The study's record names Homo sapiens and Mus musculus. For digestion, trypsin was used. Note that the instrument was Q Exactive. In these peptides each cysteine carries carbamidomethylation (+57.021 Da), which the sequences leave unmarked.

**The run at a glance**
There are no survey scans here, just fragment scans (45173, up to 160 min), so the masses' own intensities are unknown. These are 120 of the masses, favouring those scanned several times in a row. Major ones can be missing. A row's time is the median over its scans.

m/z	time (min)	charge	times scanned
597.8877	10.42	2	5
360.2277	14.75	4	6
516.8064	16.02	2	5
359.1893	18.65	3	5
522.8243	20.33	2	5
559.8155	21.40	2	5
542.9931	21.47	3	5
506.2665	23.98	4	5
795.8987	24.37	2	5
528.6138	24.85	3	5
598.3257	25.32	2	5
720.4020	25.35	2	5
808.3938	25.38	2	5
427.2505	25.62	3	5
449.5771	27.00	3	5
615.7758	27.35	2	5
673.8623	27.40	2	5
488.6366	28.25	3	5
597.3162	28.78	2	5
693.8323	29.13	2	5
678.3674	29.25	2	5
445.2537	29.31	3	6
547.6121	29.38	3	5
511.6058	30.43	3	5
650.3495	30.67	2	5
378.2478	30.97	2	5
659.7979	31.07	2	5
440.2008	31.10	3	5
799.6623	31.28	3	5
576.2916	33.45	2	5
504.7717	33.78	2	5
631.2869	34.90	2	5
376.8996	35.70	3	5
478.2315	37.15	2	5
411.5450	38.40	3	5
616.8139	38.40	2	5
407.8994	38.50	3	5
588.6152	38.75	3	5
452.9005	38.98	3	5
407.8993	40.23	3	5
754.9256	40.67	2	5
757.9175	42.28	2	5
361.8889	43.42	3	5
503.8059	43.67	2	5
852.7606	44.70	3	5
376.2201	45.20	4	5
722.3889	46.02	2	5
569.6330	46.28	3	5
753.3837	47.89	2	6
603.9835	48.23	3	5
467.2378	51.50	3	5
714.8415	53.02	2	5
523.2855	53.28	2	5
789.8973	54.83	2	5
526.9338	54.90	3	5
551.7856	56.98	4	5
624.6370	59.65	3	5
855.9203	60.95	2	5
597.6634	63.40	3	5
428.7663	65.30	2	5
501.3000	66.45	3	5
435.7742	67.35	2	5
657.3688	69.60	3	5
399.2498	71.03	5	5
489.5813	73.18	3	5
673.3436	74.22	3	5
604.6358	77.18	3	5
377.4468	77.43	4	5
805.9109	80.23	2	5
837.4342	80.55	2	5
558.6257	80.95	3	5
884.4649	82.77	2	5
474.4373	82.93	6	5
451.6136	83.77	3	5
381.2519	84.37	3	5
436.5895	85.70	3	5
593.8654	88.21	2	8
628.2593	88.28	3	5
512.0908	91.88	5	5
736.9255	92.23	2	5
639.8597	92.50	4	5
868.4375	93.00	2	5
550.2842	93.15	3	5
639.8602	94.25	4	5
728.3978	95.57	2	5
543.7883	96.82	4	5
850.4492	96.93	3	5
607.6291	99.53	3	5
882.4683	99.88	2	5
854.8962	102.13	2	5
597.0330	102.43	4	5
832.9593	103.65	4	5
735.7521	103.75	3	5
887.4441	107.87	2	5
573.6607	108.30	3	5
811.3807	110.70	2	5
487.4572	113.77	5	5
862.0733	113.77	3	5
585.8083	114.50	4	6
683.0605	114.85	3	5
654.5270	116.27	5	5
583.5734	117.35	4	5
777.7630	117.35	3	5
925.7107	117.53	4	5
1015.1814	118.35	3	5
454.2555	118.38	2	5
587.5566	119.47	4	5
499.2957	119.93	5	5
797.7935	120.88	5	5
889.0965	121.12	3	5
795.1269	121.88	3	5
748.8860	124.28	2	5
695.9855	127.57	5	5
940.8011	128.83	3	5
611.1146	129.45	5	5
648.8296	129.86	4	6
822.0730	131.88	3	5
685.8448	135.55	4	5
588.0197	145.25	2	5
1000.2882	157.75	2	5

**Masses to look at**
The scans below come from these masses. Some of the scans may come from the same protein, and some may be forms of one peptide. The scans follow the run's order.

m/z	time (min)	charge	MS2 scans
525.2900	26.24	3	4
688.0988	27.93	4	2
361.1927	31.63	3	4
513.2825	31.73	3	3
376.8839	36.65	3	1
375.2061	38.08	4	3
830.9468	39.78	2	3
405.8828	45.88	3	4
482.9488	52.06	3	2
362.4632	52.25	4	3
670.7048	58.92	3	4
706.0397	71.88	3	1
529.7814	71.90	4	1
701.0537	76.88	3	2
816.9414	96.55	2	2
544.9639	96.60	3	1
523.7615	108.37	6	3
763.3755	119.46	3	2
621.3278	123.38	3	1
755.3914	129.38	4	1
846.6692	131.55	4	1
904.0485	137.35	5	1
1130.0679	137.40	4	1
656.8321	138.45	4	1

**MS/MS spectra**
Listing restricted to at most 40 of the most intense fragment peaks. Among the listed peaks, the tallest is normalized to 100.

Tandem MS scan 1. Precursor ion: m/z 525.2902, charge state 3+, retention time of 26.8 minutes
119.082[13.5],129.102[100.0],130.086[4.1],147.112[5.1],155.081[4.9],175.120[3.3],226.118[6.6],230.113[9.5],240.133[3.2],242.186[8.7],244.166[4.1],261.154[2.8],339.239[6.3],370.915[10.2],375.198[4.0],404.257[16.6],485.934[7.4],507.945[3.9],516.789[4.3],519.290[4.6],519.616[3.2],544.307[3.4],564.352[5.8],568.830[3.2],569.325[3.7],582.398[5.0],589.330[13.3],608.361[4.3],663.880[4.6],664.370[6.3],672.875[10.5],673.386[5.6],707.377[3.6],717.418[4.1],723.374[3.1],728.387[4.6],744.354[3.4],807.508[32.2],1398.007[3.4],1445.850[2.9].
Matched peaks: 147.112 = y1, 261.154 = y2, 375.198 = y3, 589.330 = y5, 717.418 = y6, 544.307 = y9^2, 608.361 = y10^2, 672.875 = y11^2, 230.113 = b2, 744.354 = b6, 129.102 = y1-H2O, 130.086 = y1-NH3, 663.880 = y11-H2O^2, 664.370 = y11-NH3^2, 728.387 = y12-NH3^2, 519.290 = precursor-H2O^3, 519.616 = precursor-NH3^3
Putative peptide: TQEKEQIKTLNNK
Estimated probability: 0.99
Alternative assignments: nothing close
Probable co-eluting peptide: LKPGAPLKPK, charge 2, m/z 524.85; its peaks: 242.186 = b2, 244.166 = y2, 339.239 = b3, 564.352 = b6, 582.398 = y5, 807.508 = y8

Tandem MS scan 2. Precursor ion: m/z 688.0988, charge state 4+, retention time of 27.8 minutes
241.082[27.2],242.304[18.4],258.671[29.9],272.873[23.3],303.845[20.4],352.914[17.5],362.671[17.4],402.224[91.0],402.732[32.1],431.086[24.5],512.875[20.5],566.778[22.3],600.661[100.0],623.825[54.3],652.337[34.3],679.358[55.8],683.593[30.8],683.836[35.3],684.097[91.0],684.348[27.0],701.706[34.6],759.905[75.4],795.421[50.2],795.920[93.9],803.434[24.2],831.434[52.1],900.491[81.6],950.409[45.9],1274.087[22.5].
Matched peaks: no ion series assigned
Putative peptide: none found

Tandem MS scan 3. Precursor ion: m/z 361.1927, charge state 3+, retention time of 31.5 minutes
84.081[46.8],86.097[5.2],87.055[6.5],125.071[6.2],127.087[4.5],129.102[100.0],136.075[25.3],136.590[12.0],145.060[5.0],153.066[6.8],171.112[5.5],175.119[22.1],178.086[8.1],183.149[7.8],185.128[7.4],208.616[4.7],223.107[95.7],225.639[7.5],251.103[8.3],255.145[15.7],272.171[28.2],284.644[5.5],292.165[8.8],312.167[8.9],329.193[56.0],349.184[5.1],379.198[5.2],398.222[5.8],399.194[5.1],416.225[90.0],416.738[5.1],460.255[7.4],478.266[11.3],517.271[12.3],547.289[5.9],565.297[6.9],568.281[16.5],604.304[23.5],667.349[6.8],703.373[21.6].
Matched peaks: 175.119 = y1, 272.171 = y2, 136.590 = y2^2, 329.193 = y3, 416.225 = y4, 208.616 = y4^2, 517.271 = y5, 604.304 = y6, 703.373 = y7, 251.103 = b2, 379.198 = b3, 478.266 = b4, 565.297 = b5, 255.145 = y2-NH3, 312.167 = y3-NH3, 399.194 = y4-NH3, 460.255 = b4-H2O, 547.289 = b5-H2O, 223.107 = a2, 145.060 = SG internal, 292.165 = YK internal, 84.081 = immonium K-NH3, 136.075 = immonium Y
Putative peptide: SYKVSTSGPR
Estimated probability: 0.99
Alternative assignments: nothing close

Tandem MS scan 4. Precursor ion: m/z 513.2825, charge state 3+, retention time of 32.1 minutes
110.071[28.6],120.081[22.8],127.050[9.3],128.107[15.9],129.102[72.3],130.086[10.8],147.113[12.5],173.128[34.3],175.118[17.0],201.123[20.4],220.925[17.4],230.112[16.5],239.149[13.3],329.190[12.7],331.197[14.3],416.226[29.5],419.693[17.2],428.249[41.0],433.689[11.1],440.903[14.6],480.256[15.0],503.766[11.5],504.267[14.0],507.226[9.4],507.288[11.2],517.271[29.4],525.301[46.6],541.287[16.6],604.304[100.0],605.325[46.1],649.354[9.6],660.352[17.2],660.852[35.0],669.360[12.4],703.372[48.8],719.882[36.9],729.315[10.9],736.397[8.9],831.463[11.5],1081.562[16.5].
Against scan 3, the neutral mass is about 456.27 Da heavier. Shared peaks include that scan's y1, y3, y4, y5, y6 and y7.
Matched peaks: 175.118 = y1, 329.190 = y3, 416.226 = y4, 517.271 = y5, 604.304 = y6, 703.372 = y7, 831.463 = y8, 1081.562 = y10, 541.287 = y10^2, 669.360 = y12^2, 719.882 = y13^2, 480.256 = y13^3, 201.123 = b2, 605.325 = b11^2, 660.352 = y12-H2O^2, 660.852 = y12-NH3^2, 173.128 = a2, 230.112 = TQ internal, 507.288 = KSYK internal
Putative peptide: VTQKSYKVSTSGPR
Estimated probability: 0.99
Alternative assignments: nothing close
Probable co-eluting peptide: GNQDKDAHFPPPSK, charge 3, m/z 513.25; its peaks: 147.113 = y1, 331.197 = y3, 428.249 = y4, 525.301 = y5, 729.315 = b7

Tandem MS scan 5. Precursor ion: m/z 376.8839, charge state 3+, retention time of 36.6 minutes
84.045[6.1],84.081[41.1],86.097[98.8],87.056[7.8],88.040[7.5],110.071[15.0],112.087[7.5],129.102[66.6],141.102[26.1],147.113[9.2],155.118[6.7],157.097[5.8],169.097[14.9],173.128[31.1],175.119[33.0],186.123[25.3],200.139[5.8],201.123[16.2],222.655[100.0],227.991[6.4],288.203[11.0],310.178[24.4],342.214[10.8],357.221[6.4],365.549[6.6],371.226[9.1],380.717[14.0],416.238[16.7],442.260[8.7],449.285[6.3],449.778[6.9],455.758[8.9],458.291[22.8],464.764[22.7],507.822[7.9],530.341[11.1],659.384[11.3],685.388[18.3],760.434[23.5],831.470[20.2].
Matched peaks: 175.119 = y1, 288.203 = y2, 530.341 = y4, 659.384 = y5, 760.434 = y6, 380.717 = y6^2, 831.470 = y7, 416.238 = y7^2, 464.764 = y8^2, 310.178 = y8^3, 201.123 = b2, 200.139 = y3-NH3^2, 455.758 = y8-H2O^2, 173.128 = a2, 141.102 = PA-CO internal, 169.097 = PA internal, 84.045 = immonium E-H2O, 84.081 = immonium K-NH3, 86.097 = immonium L/I, 87.056 = immonium N, 112.087 = immonium R-NH3
Putative peptide: LSPATENKLR
Estimated probability: 0.99
Alternative assignments: nothing close

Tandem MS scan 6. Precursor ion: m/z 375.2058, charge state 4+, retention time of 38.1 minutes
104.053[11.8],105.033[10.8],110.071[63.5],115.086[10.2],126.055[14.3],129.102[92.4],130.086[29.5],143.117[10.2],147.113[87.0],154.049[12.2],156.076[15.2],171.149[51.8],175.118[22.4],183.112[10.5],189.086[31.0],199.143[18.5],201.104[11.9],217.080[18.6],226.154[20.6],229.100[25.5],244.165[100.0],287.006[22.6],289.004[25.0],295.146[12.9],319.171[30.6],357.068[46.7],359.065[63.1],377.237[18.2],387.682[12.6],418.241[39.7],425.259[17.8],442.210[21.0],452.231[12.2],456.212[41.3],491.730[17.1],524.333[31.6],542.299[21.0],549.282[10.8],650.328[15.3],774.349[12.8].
Matched peaks: 156.076 = y1, 425.259 = y3, 524.333 = y4, 377.237 = y6^2, 542.299 = y9^2, 650.328 = y11^2, 199.143 = b2, 295.146 = y2-NH3, 171.149 = a2, 110.071 = immonium H
Putative peptide: VVSETNDTKVLRH
Estimated probability: 0.99
Alternative assignments: nothing close

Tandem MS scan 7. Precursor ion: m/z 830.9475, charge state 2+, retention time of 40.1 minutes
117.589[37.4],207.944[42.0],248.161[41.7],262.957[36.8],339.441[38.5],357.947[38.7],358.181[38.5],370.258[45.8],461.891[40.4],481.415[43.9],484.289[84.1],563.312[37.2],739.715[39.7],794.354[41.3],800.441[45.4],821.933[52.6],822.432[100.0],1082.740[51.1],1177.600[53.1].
Matched peaks: 248.161 = y2, 794.354 = y7, 1177.600 = y11, 484.289 = b4, 821.933 = precursor-H2O^2, 822.432 = precursor-NH3^2
Putative peptide: RIVDGKVVSETNDTK
Estimated probability: 0.60
Alternative assignments: nothing close

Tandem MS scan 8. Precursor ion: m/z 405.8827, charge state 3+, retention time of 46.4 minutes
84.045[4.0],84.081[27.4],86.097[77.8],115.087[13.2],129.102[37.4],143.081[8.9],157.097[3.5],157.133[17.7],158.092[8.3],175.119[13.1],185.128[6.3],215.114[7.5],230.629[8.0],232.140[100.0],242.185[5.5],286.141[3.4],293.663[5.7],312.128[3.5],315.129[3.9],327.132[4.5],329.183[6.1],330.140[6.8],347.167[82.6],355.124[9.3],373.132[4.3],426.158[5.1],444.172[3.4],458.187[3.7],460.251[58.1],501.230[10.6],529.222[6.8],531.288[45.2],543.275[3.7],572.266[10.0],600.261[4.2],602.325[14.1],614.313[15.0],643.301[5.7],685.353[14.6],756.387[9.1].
Matched peaks: 175.119 = y1, 531.288 = y4, 602.325 = y5, 501.230 = b4, 614.313 = b5, 685.353 = b6, 158.092 = y1-NH3, 315.129 = ADQ internal, 84.045 = immonium E-H2O, 84.081 = immonium K-NH3, 86.097 = immonium L/I
Putative peptide: EKENIADQLR
Estimated probability: 0.85
Alternative assignments: EEVREILGDR (prob. 0.05)

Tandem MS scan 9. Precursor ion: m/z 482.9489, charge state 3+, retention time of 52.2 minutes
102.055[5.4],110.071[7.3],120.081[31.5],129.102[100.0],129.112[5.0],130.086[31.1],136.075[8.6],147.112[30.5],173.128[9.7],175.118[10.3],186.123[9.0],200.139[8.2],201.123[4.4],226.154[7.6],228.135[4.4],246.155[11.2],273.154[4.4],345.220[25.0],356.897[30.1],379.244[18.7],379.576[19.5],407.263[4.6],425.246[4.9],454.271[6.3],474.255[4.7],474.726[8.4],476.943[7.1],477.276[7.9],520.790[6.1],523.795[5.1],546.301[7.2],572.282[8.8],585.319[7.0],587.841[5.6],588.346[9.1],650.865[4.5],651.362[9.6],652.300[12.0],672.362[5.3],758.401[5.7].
Matched peaks: 147.112 = y1, 407.263 = y3, 345.220 = y6^2, 523.795 = y9^2, 587.841 = y10^2, 273.154 = b3, 758.401 = b7, 520.790 = b10^2, 650.865 = b12^2, 129.102 = y1-H2O, 130.086 = y1-NH3, 585.319 = b11-H2O^2, 476.943 = precursor-H2O^3, 477.276 = precursor-NH3^3, 102.055 = immonium E, 120.081 = immonium F
Putative peptide: SGKKLEDGPKFLK
Estimated probability: 0.90
Alternative assignments: nothing close

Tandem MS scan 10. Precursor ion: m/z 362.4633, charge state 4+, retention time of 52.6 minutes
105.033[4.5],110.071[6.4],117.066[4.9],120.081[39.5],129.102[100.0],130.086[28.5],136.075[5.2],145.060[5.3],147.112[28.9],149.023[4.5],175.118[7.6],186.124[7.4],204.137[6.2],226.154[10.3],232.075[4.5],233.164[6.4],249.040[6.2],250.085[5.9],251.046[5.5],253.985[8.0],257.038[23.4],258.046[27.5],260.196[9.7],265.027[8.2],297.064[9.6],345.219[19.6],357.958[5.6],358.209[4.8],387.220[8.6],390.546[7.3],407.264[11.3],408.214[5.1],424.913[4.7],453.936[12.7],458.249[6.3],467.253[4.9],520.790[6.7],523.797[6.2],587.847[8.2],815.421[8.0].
The same neutral mass as scan 9, in a different charge state and at about the same time. Shared peaks include that scan's b10^2, y1, y3, y6^2, y9^2 and y10^2.
Matched peaks: 147.112 = y1, 260.196 = y2, 407.264 = y3, 204.137 = y3^2, 345.219 = y6^2, 467.253 = y8^2, 523.797 = y9^2, 587.847 = y10^2, 453.936 = y12^3, 145.060 = b2, 815.421 = b8, 408.214 = b8^2, 520.790 = b10^2, 129.102 = y1-H2O, 130.086 = y1-NH3, 458.249 = y8-H2O^2, 117.066 = a2, 357.958 = precursor-H2O^4, 358.209 = precursor-NH3^4, 186.124 = GK internal, 226.154 = PK internal, 120.081 = immonium F
Putative peptide: SGKKLEDGPKFLK
Estimated probability: 0.99
Alternative assignments: nothing close

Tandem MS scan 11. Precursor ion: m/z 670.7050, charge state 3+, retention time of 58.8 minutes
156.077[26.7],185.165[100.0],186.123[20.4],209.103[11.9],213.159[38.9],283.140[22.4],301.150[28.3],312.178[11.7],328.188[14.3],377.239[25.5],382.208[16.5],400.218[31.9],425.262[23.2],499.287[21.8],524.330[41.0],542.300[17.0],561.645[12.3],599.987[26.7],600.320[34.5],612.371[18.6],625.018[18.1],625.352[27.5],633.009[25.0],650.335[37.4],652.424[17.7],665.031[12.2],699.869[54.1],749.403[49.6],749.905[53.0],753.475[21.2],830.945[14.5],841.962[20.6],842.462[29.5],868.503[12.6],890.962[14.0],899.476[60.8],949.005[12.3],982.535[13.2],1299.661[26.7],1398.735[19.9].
Relative to scan 6, this peptide measures about 512.30 Da heavier. The peaks in common include scan 6's y1, y3, y4, y6^2, y9^2 and y11^2.
Matched peaks: 156.077 = y1, 312.178 = y2, 425.262 = y3, 524.330 = y4, 652.424 = y5, 753.475 = y6, 377.239 = y6^2, 868.503 = y7, 982.535 = y8, 542.300 = y9^2, 1299.661 = y11, 650.335 = y11^2, 1398.735 = y12, 699.869 = y12^2, 749.403 = y13^2, 841.962 = y15^2, 561.645 = y15^3, 899.476 = y16^2, 599.987 = y16^3, 949.005 = y17^2, 633.009 = y17^3, 213.159 = b2, 328.188 = b3, 612.371 = b6, 890.962 = y16-NH3^2, 185.165 = a2, 665.031 = precursor-NH3^3, 186.123 = GK internal, 301.150 = DGK internal, 400.218 = VDGK internal, 600.320 = y16^3 iso1, 749.905 = y13^2 iso1, 842.462 = y15^2 iso1
Putative peptide: IVDGKVVSETNDTKVLRH
Estimated probability: 0.99
Alternative assignments: nothing close

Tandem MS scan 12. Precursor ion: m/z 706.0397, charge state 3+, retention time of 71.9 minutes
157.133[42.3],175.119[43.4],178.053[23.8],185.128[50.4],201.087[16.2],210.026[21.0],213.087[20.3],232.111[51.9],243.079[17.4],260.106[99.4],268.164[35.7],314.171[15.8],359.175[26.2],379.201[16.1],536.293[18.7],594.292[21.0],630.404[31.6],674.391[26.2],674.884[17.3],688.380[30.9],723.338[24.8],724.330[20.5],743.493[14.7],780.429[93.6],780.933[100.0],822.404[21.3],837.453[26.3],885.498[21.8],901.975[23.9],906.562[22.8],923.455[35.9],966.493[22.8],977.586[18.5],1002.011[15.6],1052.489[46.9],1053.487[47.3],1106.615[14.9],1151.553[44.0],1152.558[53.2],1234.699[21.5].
Matched peaks: 175.119 = y1, 630.404 = y5, 743.493 = y6, 977.586 = y8, 1234.699 = y10, 674.391 = y11^2, 780.429 = y13^2, 837.453 = y14^2, 901.975 = y15^2, 966.493 = y16^2, 1002.011 = y17^2, 185.128 = b2, 314.171 = b3, 157.133 = a2, 780.933 = y13^2 iso1
Putative peptide: LAEENPDLQEAYIAKQKR
Estimated probability: 0.99
Alternative assignments: nothing close

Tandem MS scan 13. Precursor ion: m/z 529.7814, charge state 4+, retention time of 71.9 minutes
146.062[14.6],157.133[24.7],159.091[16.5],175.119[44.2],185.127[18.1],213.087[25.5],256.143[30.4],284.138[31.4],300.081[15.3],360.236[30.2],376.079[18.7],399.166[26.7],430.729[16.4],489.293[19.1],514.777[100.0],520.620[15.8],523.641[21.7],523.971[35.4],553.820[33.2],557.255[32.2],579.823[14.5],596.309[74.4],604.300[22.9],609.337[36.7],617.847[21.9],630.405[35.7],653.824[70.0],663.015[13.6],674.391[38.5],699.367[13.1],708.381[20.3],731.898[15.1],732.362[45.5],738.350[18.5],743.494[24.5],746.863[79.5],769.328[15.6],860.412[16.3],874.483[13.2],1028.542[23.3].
Same neutral mass as scan 12, in a different charge state and at about the same time. Shared peaks include scan 12's b2, y1, y5, y6 and y11^2.
Matched peaks: 175.119 = y1, 630.405 = y5, 743.494 = y6, 489.293 = y8^2, 553.820 = y9^2, 617.847 = y10^2, 674.391 = y11^2, 731.898 = y12^2, 520.620 = y13^3, 185.127 = b2, 557.255 = b5, 769.328 = b7, 609.337 = y10-NH3^2, 157.133 = a2
Putative peptide: LAEENPDLQEAYIAKQKR
Estimated probability: 0.99
Alternative assignments: nothing close

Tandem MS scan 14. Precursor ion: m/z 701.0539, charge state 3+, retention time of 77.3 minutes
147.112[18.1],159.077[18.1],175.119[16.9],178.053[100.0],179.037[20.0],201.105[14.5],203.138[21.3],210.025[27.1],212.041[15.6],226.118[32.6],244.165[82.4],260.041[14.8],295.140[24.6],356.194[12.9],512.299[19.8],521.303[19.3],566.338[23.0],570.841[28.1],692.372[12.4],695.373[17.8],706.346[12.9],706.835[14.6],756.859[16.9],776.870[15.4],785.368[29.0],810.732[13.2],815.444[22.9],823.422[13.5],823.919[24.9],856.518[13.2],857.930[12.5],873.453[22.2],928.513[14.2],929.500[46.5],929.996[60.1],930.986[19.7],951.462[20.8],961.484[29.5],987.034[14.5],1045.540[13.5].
Matched peaks: 147.112 = y1, 244.165 = y2, 961.484 = y9, 815.444 = y15^2, 987.034 = y18^2, 928.513 = b8, 521.303 = b9^2, 570.841 = b10^2, 823.422 = b15^2, 929.500 = b17^2, 512.299 = b9-H2O^2, 695.373 = precursor-NH3^3, 823.919 = b15^2 iso1, 929.996 = b17^2 iso1
Putative peptide: KIETRDGKLVSESSDVLPK
Estimated probability: 0.90
Alternative assignments: nothing close

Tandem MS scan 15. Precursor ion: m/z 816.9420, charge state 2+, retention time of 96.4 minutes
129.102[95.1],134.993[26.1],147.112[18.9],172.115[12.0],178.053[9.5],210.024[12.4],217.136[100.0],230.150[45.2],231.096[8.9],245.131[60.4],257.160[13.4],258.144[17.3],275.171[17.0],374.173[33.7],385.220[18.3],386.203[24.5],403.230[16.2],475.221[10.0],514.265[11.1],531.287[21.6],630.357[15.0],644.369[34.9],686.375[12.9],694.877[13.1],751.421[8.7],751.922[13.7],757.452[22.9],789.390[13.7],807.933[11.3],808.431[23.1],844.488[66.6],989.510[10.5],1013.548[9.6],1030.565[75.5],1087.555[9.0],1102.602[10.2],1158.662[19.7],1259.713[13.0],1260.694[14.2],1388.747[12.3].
Matched peaks: 147.112 = y1, 275.171 = y2, 403.230 = y3, 531.287 = y4, 644.369 = y5, 757.452 = y6, 844.488 = y7, 1030.565 = y8, 1158.662 = y9, 1259.713 = y10, 630.357 = y10^2, 1388.747 = y11, 694.877 = y11^2, 751.421 = y12^2, 245.131 = b2, 374.173 = b3, 475.221 = b4, 789.390 = b6, 989.510 = b8, 1102.602 = b9, 129.102 = y1-H2O, 257.160 = y2-H2O, 258.144 = y2-NH3, 385.220 = y3-H2O, 386.203 = y3-NH3, 514.265 = y4-NH3, 1013.548 = y8-NH3, 217.136 = a2, 807.933 = precursor-H2O^2, 808.431 = precursor-NH3^2, 230.150 = TK internal, 231.096 = ET internal, 751.922 = y12^2 iso1
Putative peptide: MLETKWSLLQQQK
Estimated probability: 0.99
Alternative assignments: nothing close

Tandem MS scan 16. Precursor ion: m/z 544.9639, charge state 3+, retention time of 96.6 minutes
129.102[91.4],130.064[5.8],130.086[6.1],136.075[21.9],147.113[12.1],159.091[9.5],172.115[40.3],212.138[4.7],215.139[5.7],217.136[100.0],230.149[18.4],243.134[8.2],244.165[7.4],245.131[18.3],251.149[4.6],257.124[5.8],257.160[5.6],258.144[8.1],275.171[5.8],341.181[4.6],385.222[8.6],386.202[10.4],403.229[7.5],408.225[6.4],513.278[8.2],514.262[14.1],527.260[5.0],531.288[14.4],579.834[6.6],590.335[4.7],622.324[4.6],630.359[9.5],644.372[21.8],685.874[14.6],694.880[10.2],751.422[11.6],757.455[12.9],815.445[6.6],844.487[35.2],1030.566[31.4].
Same neutral mass as scan 15, in a different charge state and at about the same time. The peaks in common include that scan's y4, y5, y6, y7, y8, y10^2, y11^2 and y12^2.
Matched peaks: 147.113 = y1, 275.171 = y2, 403.229 = y3, 531.288 = y4, 644.372 = y5, 757.455 = y6, 844.487 = y7, 1030.566 = y8, 579.834 = y9^2, 630.359 = y10^2, 694.880 = y11^2, 751.422 = y12^2, 245.131 = b2, 129.102 = y1-H2O, 130.086 = y1-NH3, 257.160 = y2-H2O, 258.144 = y2-NH3, 385.222 = y3-H2O, 386.202 = y3-NH3, 513.278 = y4-H2O, 514.262 = y4-NH3, 685.874 = y11-H2O^2, 217.136 = a2, 212.138 = TK-H2O internal, 215.139 = LE-CO internal, 230.149 = TK internal, 243.134 = LE internal, 257.124 = QQ internal, 159.091 = immonium W
Putative peptide: MLETKWSLLQQQK
Estimated probability: 0.99
Alternative assignments: nothing close

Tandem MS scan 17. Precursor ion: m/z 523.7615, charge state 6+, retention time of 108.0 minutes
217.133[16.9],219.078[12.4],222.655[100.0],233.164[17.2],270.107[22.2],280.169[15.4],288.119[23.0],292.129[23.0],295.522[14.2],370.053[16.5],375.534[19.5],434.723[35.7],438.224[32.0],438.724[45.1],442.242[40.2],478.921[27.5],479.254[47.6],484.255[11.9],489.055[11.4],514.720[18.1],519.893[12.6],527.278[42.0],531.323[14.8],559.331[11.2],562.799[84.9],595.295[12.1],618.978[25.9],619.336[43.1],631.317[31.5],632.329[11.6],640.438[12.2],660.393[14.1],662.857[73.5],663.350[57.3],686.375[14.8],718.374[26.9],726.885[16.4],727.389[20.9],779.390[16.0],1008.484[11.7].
Matched peaks: 222.655 = y3^2, 559.331 = y4, 280.169 = y4^2, 434.723 = y7^2, 527.278 = y9^2, 562.799 = y10^2, 375.534 = y10^3, 619.336 = y11^2, 662.857 = y12^2, 442.242 = y12^3, 726.885 = y13^2, 718.374 = y13-NH3^2, 219.078 = SM internal, 270.107 = AES-H2O internal, 288.119 = AES internal, 292.129 = YQ internal, 727.389 = y13^2 iso1
Putative peptide: AEAESMYQIKYEELQSLAGKHGDDLRR
Estimated probability: 0.90
Alternative assignments: nothing close

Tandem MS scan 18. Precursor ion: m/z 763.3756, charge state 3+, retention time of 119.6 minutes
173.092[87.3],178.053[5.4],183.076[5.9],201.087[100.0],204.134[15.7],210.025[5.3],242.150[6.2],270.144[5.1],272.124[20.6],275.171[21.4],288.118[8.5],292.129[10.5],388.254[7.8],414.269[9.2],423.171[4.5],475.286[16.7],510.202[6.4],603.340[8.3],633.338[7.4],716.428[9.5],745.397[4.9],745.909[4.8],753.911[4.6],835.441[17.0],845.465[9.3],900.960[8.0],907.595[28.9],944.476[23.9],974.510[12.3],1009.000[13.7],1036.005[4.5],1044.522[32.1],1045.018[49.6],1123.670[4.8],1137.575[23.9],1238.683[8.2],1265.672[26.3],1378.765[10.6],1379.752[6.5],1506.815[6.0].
Matched peaks: 204.134 = y2, 275.171 = y3, 388.254 = y4, 475.286 = y5, 603.340 = y6, 716.428 = y7, 845.465 = y8, 974.510 = y9, 1137.575 = y10, 1265.672 = y11, 633.338 = y11^2, 1378.765 = y12, 1506.815 = y13, 753.911 = y13^2, 835.441 = y14^2, 900.960 = y15^2, 944.476 = y16^2, 1009.000 = y17^2, 1044.522 = y18^2, 201.087 = b2, 272.124 = b3, 745.397 = y13-NH3^2, 1036.005 = y18-NH3^2, 183.076 = b2-H2O, 173.092 = a2, 242.150 = QI internal, 288.118 = AES internal, 292.129 = YQ internal, 423.171 = MYQ internal, 510.202 = SMYQ internal, 1045.018 = y18^2 iso1
Putative peptide: AEAESMYQIKYEELQSLAGK
Estimated probability: 0.99
Alternative assignments: nothing close

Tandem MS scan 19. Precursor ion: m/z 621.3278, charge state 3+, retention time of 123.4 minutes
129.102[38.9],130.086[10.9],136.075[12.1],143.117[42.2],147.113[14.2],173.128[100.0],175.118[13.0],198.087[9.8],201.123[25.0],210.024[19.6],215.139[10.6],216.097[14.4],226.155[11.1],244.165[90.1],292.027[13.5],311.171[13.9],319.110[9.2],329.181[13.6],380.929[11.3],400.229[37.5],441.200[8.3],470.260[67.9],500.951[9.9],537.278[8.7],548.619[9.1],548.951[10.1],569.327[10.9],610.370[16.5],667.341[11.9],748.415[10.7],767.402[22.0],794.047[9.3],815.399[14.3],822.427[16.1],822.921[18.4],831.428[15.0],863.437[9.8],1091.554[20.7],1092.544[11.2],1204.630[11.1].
Matched peaks: 147.113 = y1, 748.415 = y6, 863.437 = y7, 1091.554 = y9, 1204.630 = y10, 667.341 = y11^2, 767.402 = y13^2, 831.428 = y14^2, 201.123 = b2, 329.181 = b3, 129.102 = y1-H2O, 130.086 = y1-NH3, 537.278 = y9-H2O^2, 822.427 = y14-H2O^2, 822.921 = y14-NH3^2, 311.171 = b3-H2O, 173.128 = a2
Putative peptide: TVQSLEIDLDSMRNLK
Estimated probability: 0.99
Alternative assignments: nothing close

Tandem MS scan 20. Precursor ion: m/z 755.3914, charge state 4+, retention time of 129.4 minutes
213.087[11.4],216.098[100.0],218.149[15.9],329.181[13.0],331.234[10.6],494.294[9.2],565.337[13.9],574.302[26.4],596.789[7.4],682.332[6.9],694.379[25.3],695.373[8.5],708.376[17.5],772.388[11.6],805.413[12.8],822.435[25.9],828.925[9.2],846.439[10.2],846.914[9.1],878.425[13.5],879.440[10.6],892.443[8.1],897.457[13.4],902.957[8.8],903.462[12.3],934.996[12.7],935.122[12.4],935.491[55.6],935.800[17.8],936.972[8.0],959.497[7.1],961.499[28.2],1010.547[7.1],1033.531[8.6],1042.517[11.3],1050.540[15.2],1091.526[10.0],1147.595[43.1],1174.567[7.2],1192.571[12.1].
Matched peaks: 218.149 = y2, 331.234 = y3, 494.294 = y4, 565.337 = y5, 694.379 = y6, 822.435 = y7, 1050.540 = y9, 1147.595 = y10, 574.302 = y10^2, 897.457 = y24^3, 216.098 = b2, 329.181 = b3, 879.440 = b16^2, 1042.517 = b19^2, 805.413 = y7-NH3, 1033.531 = y9-NH3, 213.087 = PD internal
Putative peptide: SQIGNTESELKKLAEENPDLQEAYIAK
Estimated probability: 0.90
Alternative assignments: nothing close

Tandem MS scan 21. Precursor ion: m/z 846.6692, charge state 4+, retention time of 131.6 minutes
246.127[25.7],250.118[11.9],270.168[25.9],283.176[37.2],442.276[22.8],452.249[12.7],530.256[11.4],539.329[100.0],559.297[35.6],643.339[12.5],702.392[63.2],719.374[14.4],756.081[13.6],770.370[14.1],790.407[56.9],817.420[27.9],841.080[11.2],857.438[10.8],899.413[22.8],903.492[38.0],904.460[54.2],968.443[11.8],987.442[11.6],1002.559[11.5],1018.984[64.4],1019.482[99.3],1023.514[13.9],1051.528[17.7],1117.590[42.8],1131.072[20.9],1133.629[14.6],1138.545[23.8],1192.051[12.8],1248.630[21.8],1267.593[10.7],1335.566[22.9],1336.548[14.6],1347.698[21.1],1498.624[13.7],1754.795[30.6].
Matched peaks: 442.276 = y4, 539.329 = y5, 270.168 = y5^2, 702.392 = y6, 817.420 = y7, 904.460 = y8, 1051.528 = y9, 1138.545 = y10, 1267.593 = y11, 1754.795 = y15, 1018.984 = y18^2, 719.374 = b7, 790.407 = b8, 903.492 = b9, 452.249 = b9^2, 1002.559 = b10, 1117.590 = b11, 559.297 = b11^2, 1248.630 = b12, 1347.698 = b13, 283.176 = PGK internal, 1019.482 = y18^2 iso1
Putative peptide: FLKSGDAAIVDMVPGKPMCVESFSDYPPLGR
Estimated probability: 0.99
Alternative assignments: nothing close

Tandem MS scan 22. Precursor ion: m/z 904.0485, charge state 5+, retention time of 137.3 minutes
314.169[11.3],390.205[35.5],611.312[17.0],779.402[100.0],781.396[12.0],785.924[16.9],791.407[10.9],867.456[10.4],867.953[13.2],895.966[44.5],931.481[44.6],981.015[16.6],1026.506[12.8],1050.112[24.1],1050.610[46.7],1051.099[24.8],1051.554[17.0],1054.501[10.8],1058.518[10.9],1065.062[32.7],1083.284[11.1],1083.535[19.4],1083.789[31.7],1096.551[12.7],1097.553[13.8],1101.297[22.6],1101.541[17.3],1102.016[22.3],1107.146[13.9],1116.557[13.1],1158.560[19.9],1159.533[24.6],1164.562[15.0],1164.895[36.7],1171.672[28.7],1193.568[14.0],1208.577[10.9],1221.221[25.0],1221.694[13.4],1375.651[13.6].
Matched peaks: 611.312 = y5, 779.402 = y7, 390.205 = y7^2, 1375.651 = b23^2, 1164.562 = b30^3, 1164.895 = b30^3 iso1
Putative peptide: VQHYRELLDSLPMDAYTHGCILHPELTVDSMIPAYATTR isolated at M+2
Estimated probability: 0.60
Alternative assignments: nothing close

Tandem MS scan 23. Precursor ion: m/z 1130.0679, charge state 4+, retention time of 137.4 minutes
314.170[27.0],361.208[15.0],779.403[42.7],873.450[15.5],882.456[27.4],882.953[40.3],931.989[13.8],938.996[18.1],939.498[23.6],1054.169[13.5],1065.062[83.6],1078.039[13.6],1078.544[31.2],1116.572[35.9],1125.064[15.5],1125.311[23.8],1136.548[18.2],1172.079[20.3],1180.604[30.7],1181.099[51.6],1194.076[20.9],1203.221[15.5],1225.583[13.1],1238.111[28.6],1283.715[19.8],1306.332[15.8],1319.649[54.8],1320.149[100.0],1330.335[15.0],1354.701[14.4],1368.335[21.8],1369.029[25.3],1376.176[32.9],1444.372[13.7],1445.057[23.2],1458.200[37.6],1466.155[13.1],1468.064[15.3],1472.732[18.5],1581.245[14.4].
Matched peaks: 779.403 = y7, 1225.583 = y11, 882.953 = y16^2, 1054.169 = y28^3, 1354.701 = b11, 1458.200 = y26-NH3^2
Putative peptide: VQHYRELLDSLPMDAYTHGCILHPELTVDSMIPAYATTR isolated at M+3
Estimated probability: 0.60
Alternative assignments: nothing close

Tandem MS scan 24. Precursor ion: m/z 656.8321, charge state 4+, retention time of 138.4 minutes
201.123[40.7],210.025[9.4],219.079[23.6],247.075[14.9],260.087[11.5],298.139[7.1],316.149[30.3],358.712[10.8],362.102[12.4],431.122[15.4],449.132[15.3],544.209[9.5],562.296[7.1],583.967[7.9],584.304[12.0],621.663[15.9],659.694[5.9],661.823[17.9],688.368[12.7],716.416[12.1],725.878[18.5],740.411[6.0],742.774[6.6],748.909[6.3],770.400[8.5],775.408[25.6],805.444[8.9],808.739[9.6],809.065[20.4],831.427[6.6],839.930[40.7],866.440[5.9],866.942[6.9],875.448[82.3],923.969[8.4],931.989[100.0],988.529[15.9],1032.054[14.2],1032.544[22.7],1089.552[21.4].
Matched peaks: 716.416 = y6, 358.712 = y6^2, 661.823 = y11^2, 725.878 = y12^2, 775.408 = y13^2, 839.930 = y14^2, 875.448 = y15^2, 583.967 = y15^3, 931.989 = y16^2, 621.663 = y16^3, 988.529 = y17^2, 1032.054 = y18^2, 688.368 = y18^3, 1089.552 = y19^2, 808.739 = y21^3, 201.123 = b2, 316.149 = b3, 866.440 = y15-H2O^2, 866.942 = y15-NH3^2, 298.139 = b3-H2O, 544.209 = b5-H2O, 219.079 = DM-CO internal, 247.075 = DM internal, 362.102 = DMD internal, 449.132 = DMDS internal, 584.304 = y15^3 iso1
Putative peptide: SLDMDSIIAEVKAQYEDIANRSR
Estimated probability: 0.99
Alternative assignments: nothing close

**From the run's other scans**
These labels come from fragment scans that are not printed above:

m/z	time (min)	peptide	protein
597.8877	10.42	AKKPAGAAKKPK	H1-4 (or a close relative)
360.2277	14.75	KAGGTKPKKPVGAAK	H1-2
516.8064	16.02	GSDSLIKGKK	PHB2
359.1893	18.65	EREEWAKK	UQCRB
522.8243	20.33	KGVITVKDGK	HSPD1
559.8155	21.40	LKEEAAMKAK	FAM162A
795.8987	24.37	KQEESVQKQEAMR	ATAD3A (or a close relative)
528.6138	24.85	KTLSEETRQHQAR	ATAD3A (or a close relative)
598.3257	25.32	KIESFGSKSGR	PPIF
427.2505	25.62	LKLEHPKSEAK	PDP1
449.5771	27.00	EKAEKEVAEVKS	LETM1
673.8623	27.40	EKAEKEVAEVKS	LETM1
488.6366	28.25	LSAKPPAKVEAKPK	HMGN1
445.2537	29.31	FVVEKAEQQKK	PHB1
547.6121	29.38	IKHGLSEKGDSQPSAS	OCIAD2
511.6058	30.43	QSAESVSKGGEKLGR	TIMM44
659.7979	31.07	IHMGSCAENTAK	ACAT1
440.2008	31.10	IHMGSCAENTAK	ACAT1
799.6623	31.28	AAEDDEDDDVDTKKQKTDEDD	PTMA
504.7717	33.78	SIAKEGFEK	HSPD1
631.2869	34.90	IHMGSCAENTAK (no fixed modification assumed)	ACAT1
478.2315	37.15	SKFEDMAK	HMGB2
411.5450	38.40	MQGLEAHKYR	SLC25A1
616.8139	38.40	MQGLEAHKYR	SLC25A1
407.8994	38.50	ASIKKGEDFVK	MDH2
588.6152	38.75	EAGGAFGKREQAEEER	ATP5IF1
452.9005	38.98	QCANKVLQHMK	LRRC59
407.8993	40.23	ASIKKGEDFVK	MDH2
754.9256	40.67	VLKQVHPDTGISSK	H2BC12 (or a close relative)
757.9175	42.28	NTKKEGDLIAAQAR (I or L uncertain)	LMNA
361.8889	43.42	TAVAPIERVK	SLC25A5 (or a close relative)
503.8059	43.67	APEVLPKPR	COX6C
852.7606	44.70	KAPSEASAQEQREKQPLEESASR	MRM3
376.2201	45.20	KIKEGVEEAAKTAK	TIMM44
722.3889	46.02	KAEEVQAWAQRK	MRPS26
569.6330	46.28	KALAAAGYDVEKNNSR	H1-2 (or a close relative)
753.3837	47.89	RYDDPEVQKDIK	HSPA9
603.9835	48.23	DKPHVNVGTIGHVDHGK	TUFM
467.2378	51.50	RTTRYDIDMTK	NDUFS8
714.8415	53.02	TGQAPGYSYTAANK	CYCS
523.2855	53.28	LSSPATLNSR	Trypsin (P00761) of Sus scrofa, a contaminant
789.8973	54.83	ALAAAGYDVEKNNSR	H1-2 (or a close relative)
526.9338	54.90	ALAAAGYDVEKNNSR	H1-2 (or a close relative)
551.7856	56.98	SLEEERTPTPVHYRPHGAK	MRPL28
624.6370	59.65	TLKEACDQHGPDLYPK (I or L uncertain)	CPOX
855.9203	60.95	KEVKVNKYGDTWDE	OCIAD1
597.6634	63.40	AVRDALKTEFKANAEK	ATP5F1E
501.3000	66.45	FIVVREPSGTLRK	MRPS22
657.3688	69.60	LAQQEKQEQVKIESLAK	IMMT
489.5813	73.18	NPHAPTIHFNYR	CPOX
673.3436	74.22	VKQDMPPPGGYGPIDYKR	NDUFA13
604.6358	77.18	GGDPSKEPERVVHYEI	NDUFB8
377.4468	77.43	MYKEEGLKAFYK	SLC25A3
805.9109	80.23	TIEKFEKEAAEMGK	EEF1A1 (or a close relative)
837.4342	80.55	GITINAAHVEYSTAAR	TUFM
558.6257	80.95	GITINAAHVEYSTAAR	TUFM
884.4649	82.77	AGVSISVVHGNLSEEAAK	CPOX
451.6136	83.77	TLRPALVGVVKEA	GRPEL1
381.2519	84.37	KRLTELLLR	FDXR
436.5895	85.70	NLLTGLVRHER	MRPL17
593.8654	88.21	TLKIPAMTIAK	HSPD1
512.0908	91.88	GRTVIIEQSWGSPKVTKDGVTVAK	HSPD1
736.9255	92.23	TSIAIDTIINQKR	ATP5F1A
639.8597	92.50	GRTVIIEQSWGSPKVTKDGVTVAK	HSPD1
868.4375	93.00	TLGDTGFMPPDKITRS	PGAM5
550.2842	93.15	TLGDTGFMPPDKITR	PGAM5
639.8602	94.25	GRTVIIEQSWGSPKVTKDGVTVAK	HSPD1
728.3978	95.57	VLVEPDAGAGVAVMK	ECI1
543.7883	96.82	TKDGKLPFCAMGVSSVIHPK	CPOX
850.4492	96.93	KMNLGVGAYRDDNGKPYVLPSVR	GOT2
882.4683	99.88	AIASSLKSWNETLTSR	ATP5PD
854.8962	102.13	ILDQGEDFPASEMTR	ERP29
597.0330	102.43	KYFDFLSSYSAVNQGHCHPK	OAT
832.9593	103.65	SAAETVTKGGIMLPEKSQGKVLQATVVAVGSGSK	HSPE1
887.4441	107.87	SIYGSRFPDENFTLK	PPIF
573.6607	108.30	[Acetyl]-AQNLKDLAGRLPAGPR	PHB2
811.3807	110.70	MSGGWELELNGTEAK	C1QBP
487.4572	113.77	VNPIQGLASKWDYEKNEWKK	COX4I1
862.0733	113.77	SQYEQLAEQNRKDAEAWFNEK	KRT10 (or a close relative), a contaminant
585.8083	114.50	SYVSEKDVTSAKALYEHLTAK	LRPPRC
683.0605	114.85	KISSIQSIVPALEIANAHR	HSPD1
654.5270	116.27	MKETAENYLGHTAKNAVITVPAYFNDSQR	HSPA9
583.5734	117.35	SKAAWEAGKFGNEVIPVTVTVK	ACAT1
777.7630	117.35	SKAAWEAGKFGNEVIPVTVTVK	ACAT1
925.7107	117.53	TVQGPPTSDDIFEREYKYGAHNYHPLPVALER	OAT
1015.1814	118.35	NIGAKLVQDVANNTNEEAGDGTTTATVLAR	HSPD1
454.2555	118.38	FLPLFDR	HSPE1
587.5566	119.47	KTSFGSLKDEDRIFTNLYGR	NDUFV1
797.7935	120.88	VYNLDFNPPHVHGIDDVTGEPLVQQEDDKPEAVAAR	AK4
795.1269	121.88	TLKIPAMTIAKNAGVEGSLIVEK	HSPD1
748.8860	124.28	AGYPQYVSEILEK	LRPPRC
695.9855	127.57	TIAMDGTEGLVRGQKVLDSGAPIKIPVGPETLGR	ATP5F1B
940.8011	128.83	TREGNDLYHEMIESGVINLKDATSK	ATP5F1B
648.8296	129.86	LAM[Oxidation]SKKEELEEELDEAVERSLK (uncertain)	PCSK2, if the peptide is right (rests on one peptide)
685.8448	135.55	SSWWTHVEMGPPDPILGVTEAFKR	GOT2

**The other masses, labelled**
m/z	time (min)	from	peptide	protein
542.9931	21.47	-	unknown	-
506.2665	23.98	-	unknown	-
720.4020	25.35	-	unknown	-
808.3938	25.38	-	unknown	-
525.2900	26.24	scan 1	TQEKEQIKTLNNK	KRT8 (or a close relative)
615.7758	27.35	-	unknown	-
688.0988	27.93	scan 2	unknown	-
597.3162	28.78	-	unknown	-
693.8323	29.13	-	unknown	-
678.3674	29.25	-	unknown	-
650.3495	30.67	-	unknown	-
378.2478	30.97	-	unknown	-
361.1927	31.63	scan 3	SYKVSTSGPR	KRT8 (or a close relative)
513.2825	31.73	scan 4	VTQKSYKVSTSGPR	KRT8 (or a close relative)
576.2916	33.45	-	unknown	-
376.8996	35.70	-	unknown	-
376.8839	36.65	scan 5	LSPATENKLR	NUP93
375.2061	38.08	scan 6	VVSETNDTKVLRH	KRT18 (or a close relative)
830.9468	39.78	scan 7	RIVDGKVVSETNDTK (uncertain)	KRT18 (or a close relative), if the peptide is right
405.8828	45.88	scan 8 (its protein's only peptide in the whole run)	EKENIADQLR	Golgb1 (rests on one peptide)
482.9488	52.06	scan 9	SGKKLEDGPKFLK	EEF1A1 (or a close relative)
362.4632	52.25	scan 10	SGKKLEDGPKFLK	EEF1A1 (or a close relative)
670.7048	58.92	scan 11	IVDGKVVSETNDTKVLRH	KRT18 (or a close relative)
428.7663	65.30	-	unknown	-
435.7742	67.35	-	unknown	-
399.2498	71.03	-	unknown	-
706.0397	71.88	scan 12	LAEENPDLQEAYIAKQKR	GDAP1
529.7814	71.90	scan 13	LAEENPDLQEAYIAKQKR	GDAP1
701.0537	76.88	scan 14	KIETRDGKLVSESSDVLPK	KRT8 (or a close relative)
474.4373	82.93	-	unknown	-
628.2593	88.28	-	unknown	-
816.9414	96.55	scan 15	MLETKWSLLQQQK	KRT8 (or a close relative)
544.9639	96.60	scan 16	MLETKWSLLQQQK	KRT8 (or a close relative)
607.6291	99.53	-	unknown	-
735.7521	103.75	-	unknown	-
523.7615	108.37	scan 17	AEAESMYQIKYEELQSLAGKHGDDLRR	KRT8 (or a close relative)
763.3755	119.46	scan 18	AEAESMYQIKYEELQSLAGK	KRT8 (or a close relative)
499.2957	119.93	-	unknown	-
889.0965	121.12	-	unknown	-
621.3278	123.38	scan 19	TVQSLEIDLDSMRNLK	KRT18 (or a close relative)
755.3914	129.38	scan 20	SQIGNTESELKKLAEENPDLQEAYIAK	GDAP1
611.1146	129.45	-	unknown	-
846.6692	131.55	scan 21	FLKSGDAAIVDMVPGKPMCVESFSDYPPLGR	EEF1A1 (or a close relative)
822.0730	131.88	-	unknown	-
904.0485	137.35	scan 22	VQHYRELLDSLPMDAYTHGCILHPELTVDSMIPAYATTR isolated at M+2 (uncertain)	GDAP1, if the peptide is right
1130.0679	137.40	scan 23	VQHYRELLDSLPMDAYTHGCILHPELTVDSMIPAYATTR isolated at M+3 (uncertain)	GDAP1, if the peptide is right
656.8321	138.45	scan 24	SLDMDSIIAEVKAQYEDIANRSR	KRT8 (or a close relative)
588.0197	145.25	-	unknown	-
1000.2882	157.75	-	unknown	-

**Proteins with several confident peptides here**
- Scans 1, 3, 4, 14, 15, 16, 17, 18 and 24: 8 peptides of Keratin, type II cytoskeletal 8 (KRT8, P05787). These scans cover residues 5-18, 89-101, 118-130, 253-302 and 465-483 of its 483 residues.
- Scans 6, 11 and 19: 3 peptides of Keratin, type I cytoskeletal 18 (KRT18, P05783). These scans cover residues 302-317 and 413-430 of its 430 residues. Scan 7 may belong here too.
- Scans 9, 10 and 21: 2 peptides of Elongation factor 1-alpha 1 (EEF1A1, P68104). These scans cover residues 383-423 of its 462 residues. Each could also come from a close relative.
- Scans 12, 13 and 20: 2 peptides of Ganglioside-induced differentiation-associated protein 1 (GDAP1, Q8TB36). These scans cover residues 162-191 of its 358 residues. Scans 22 and 23 may belong here too.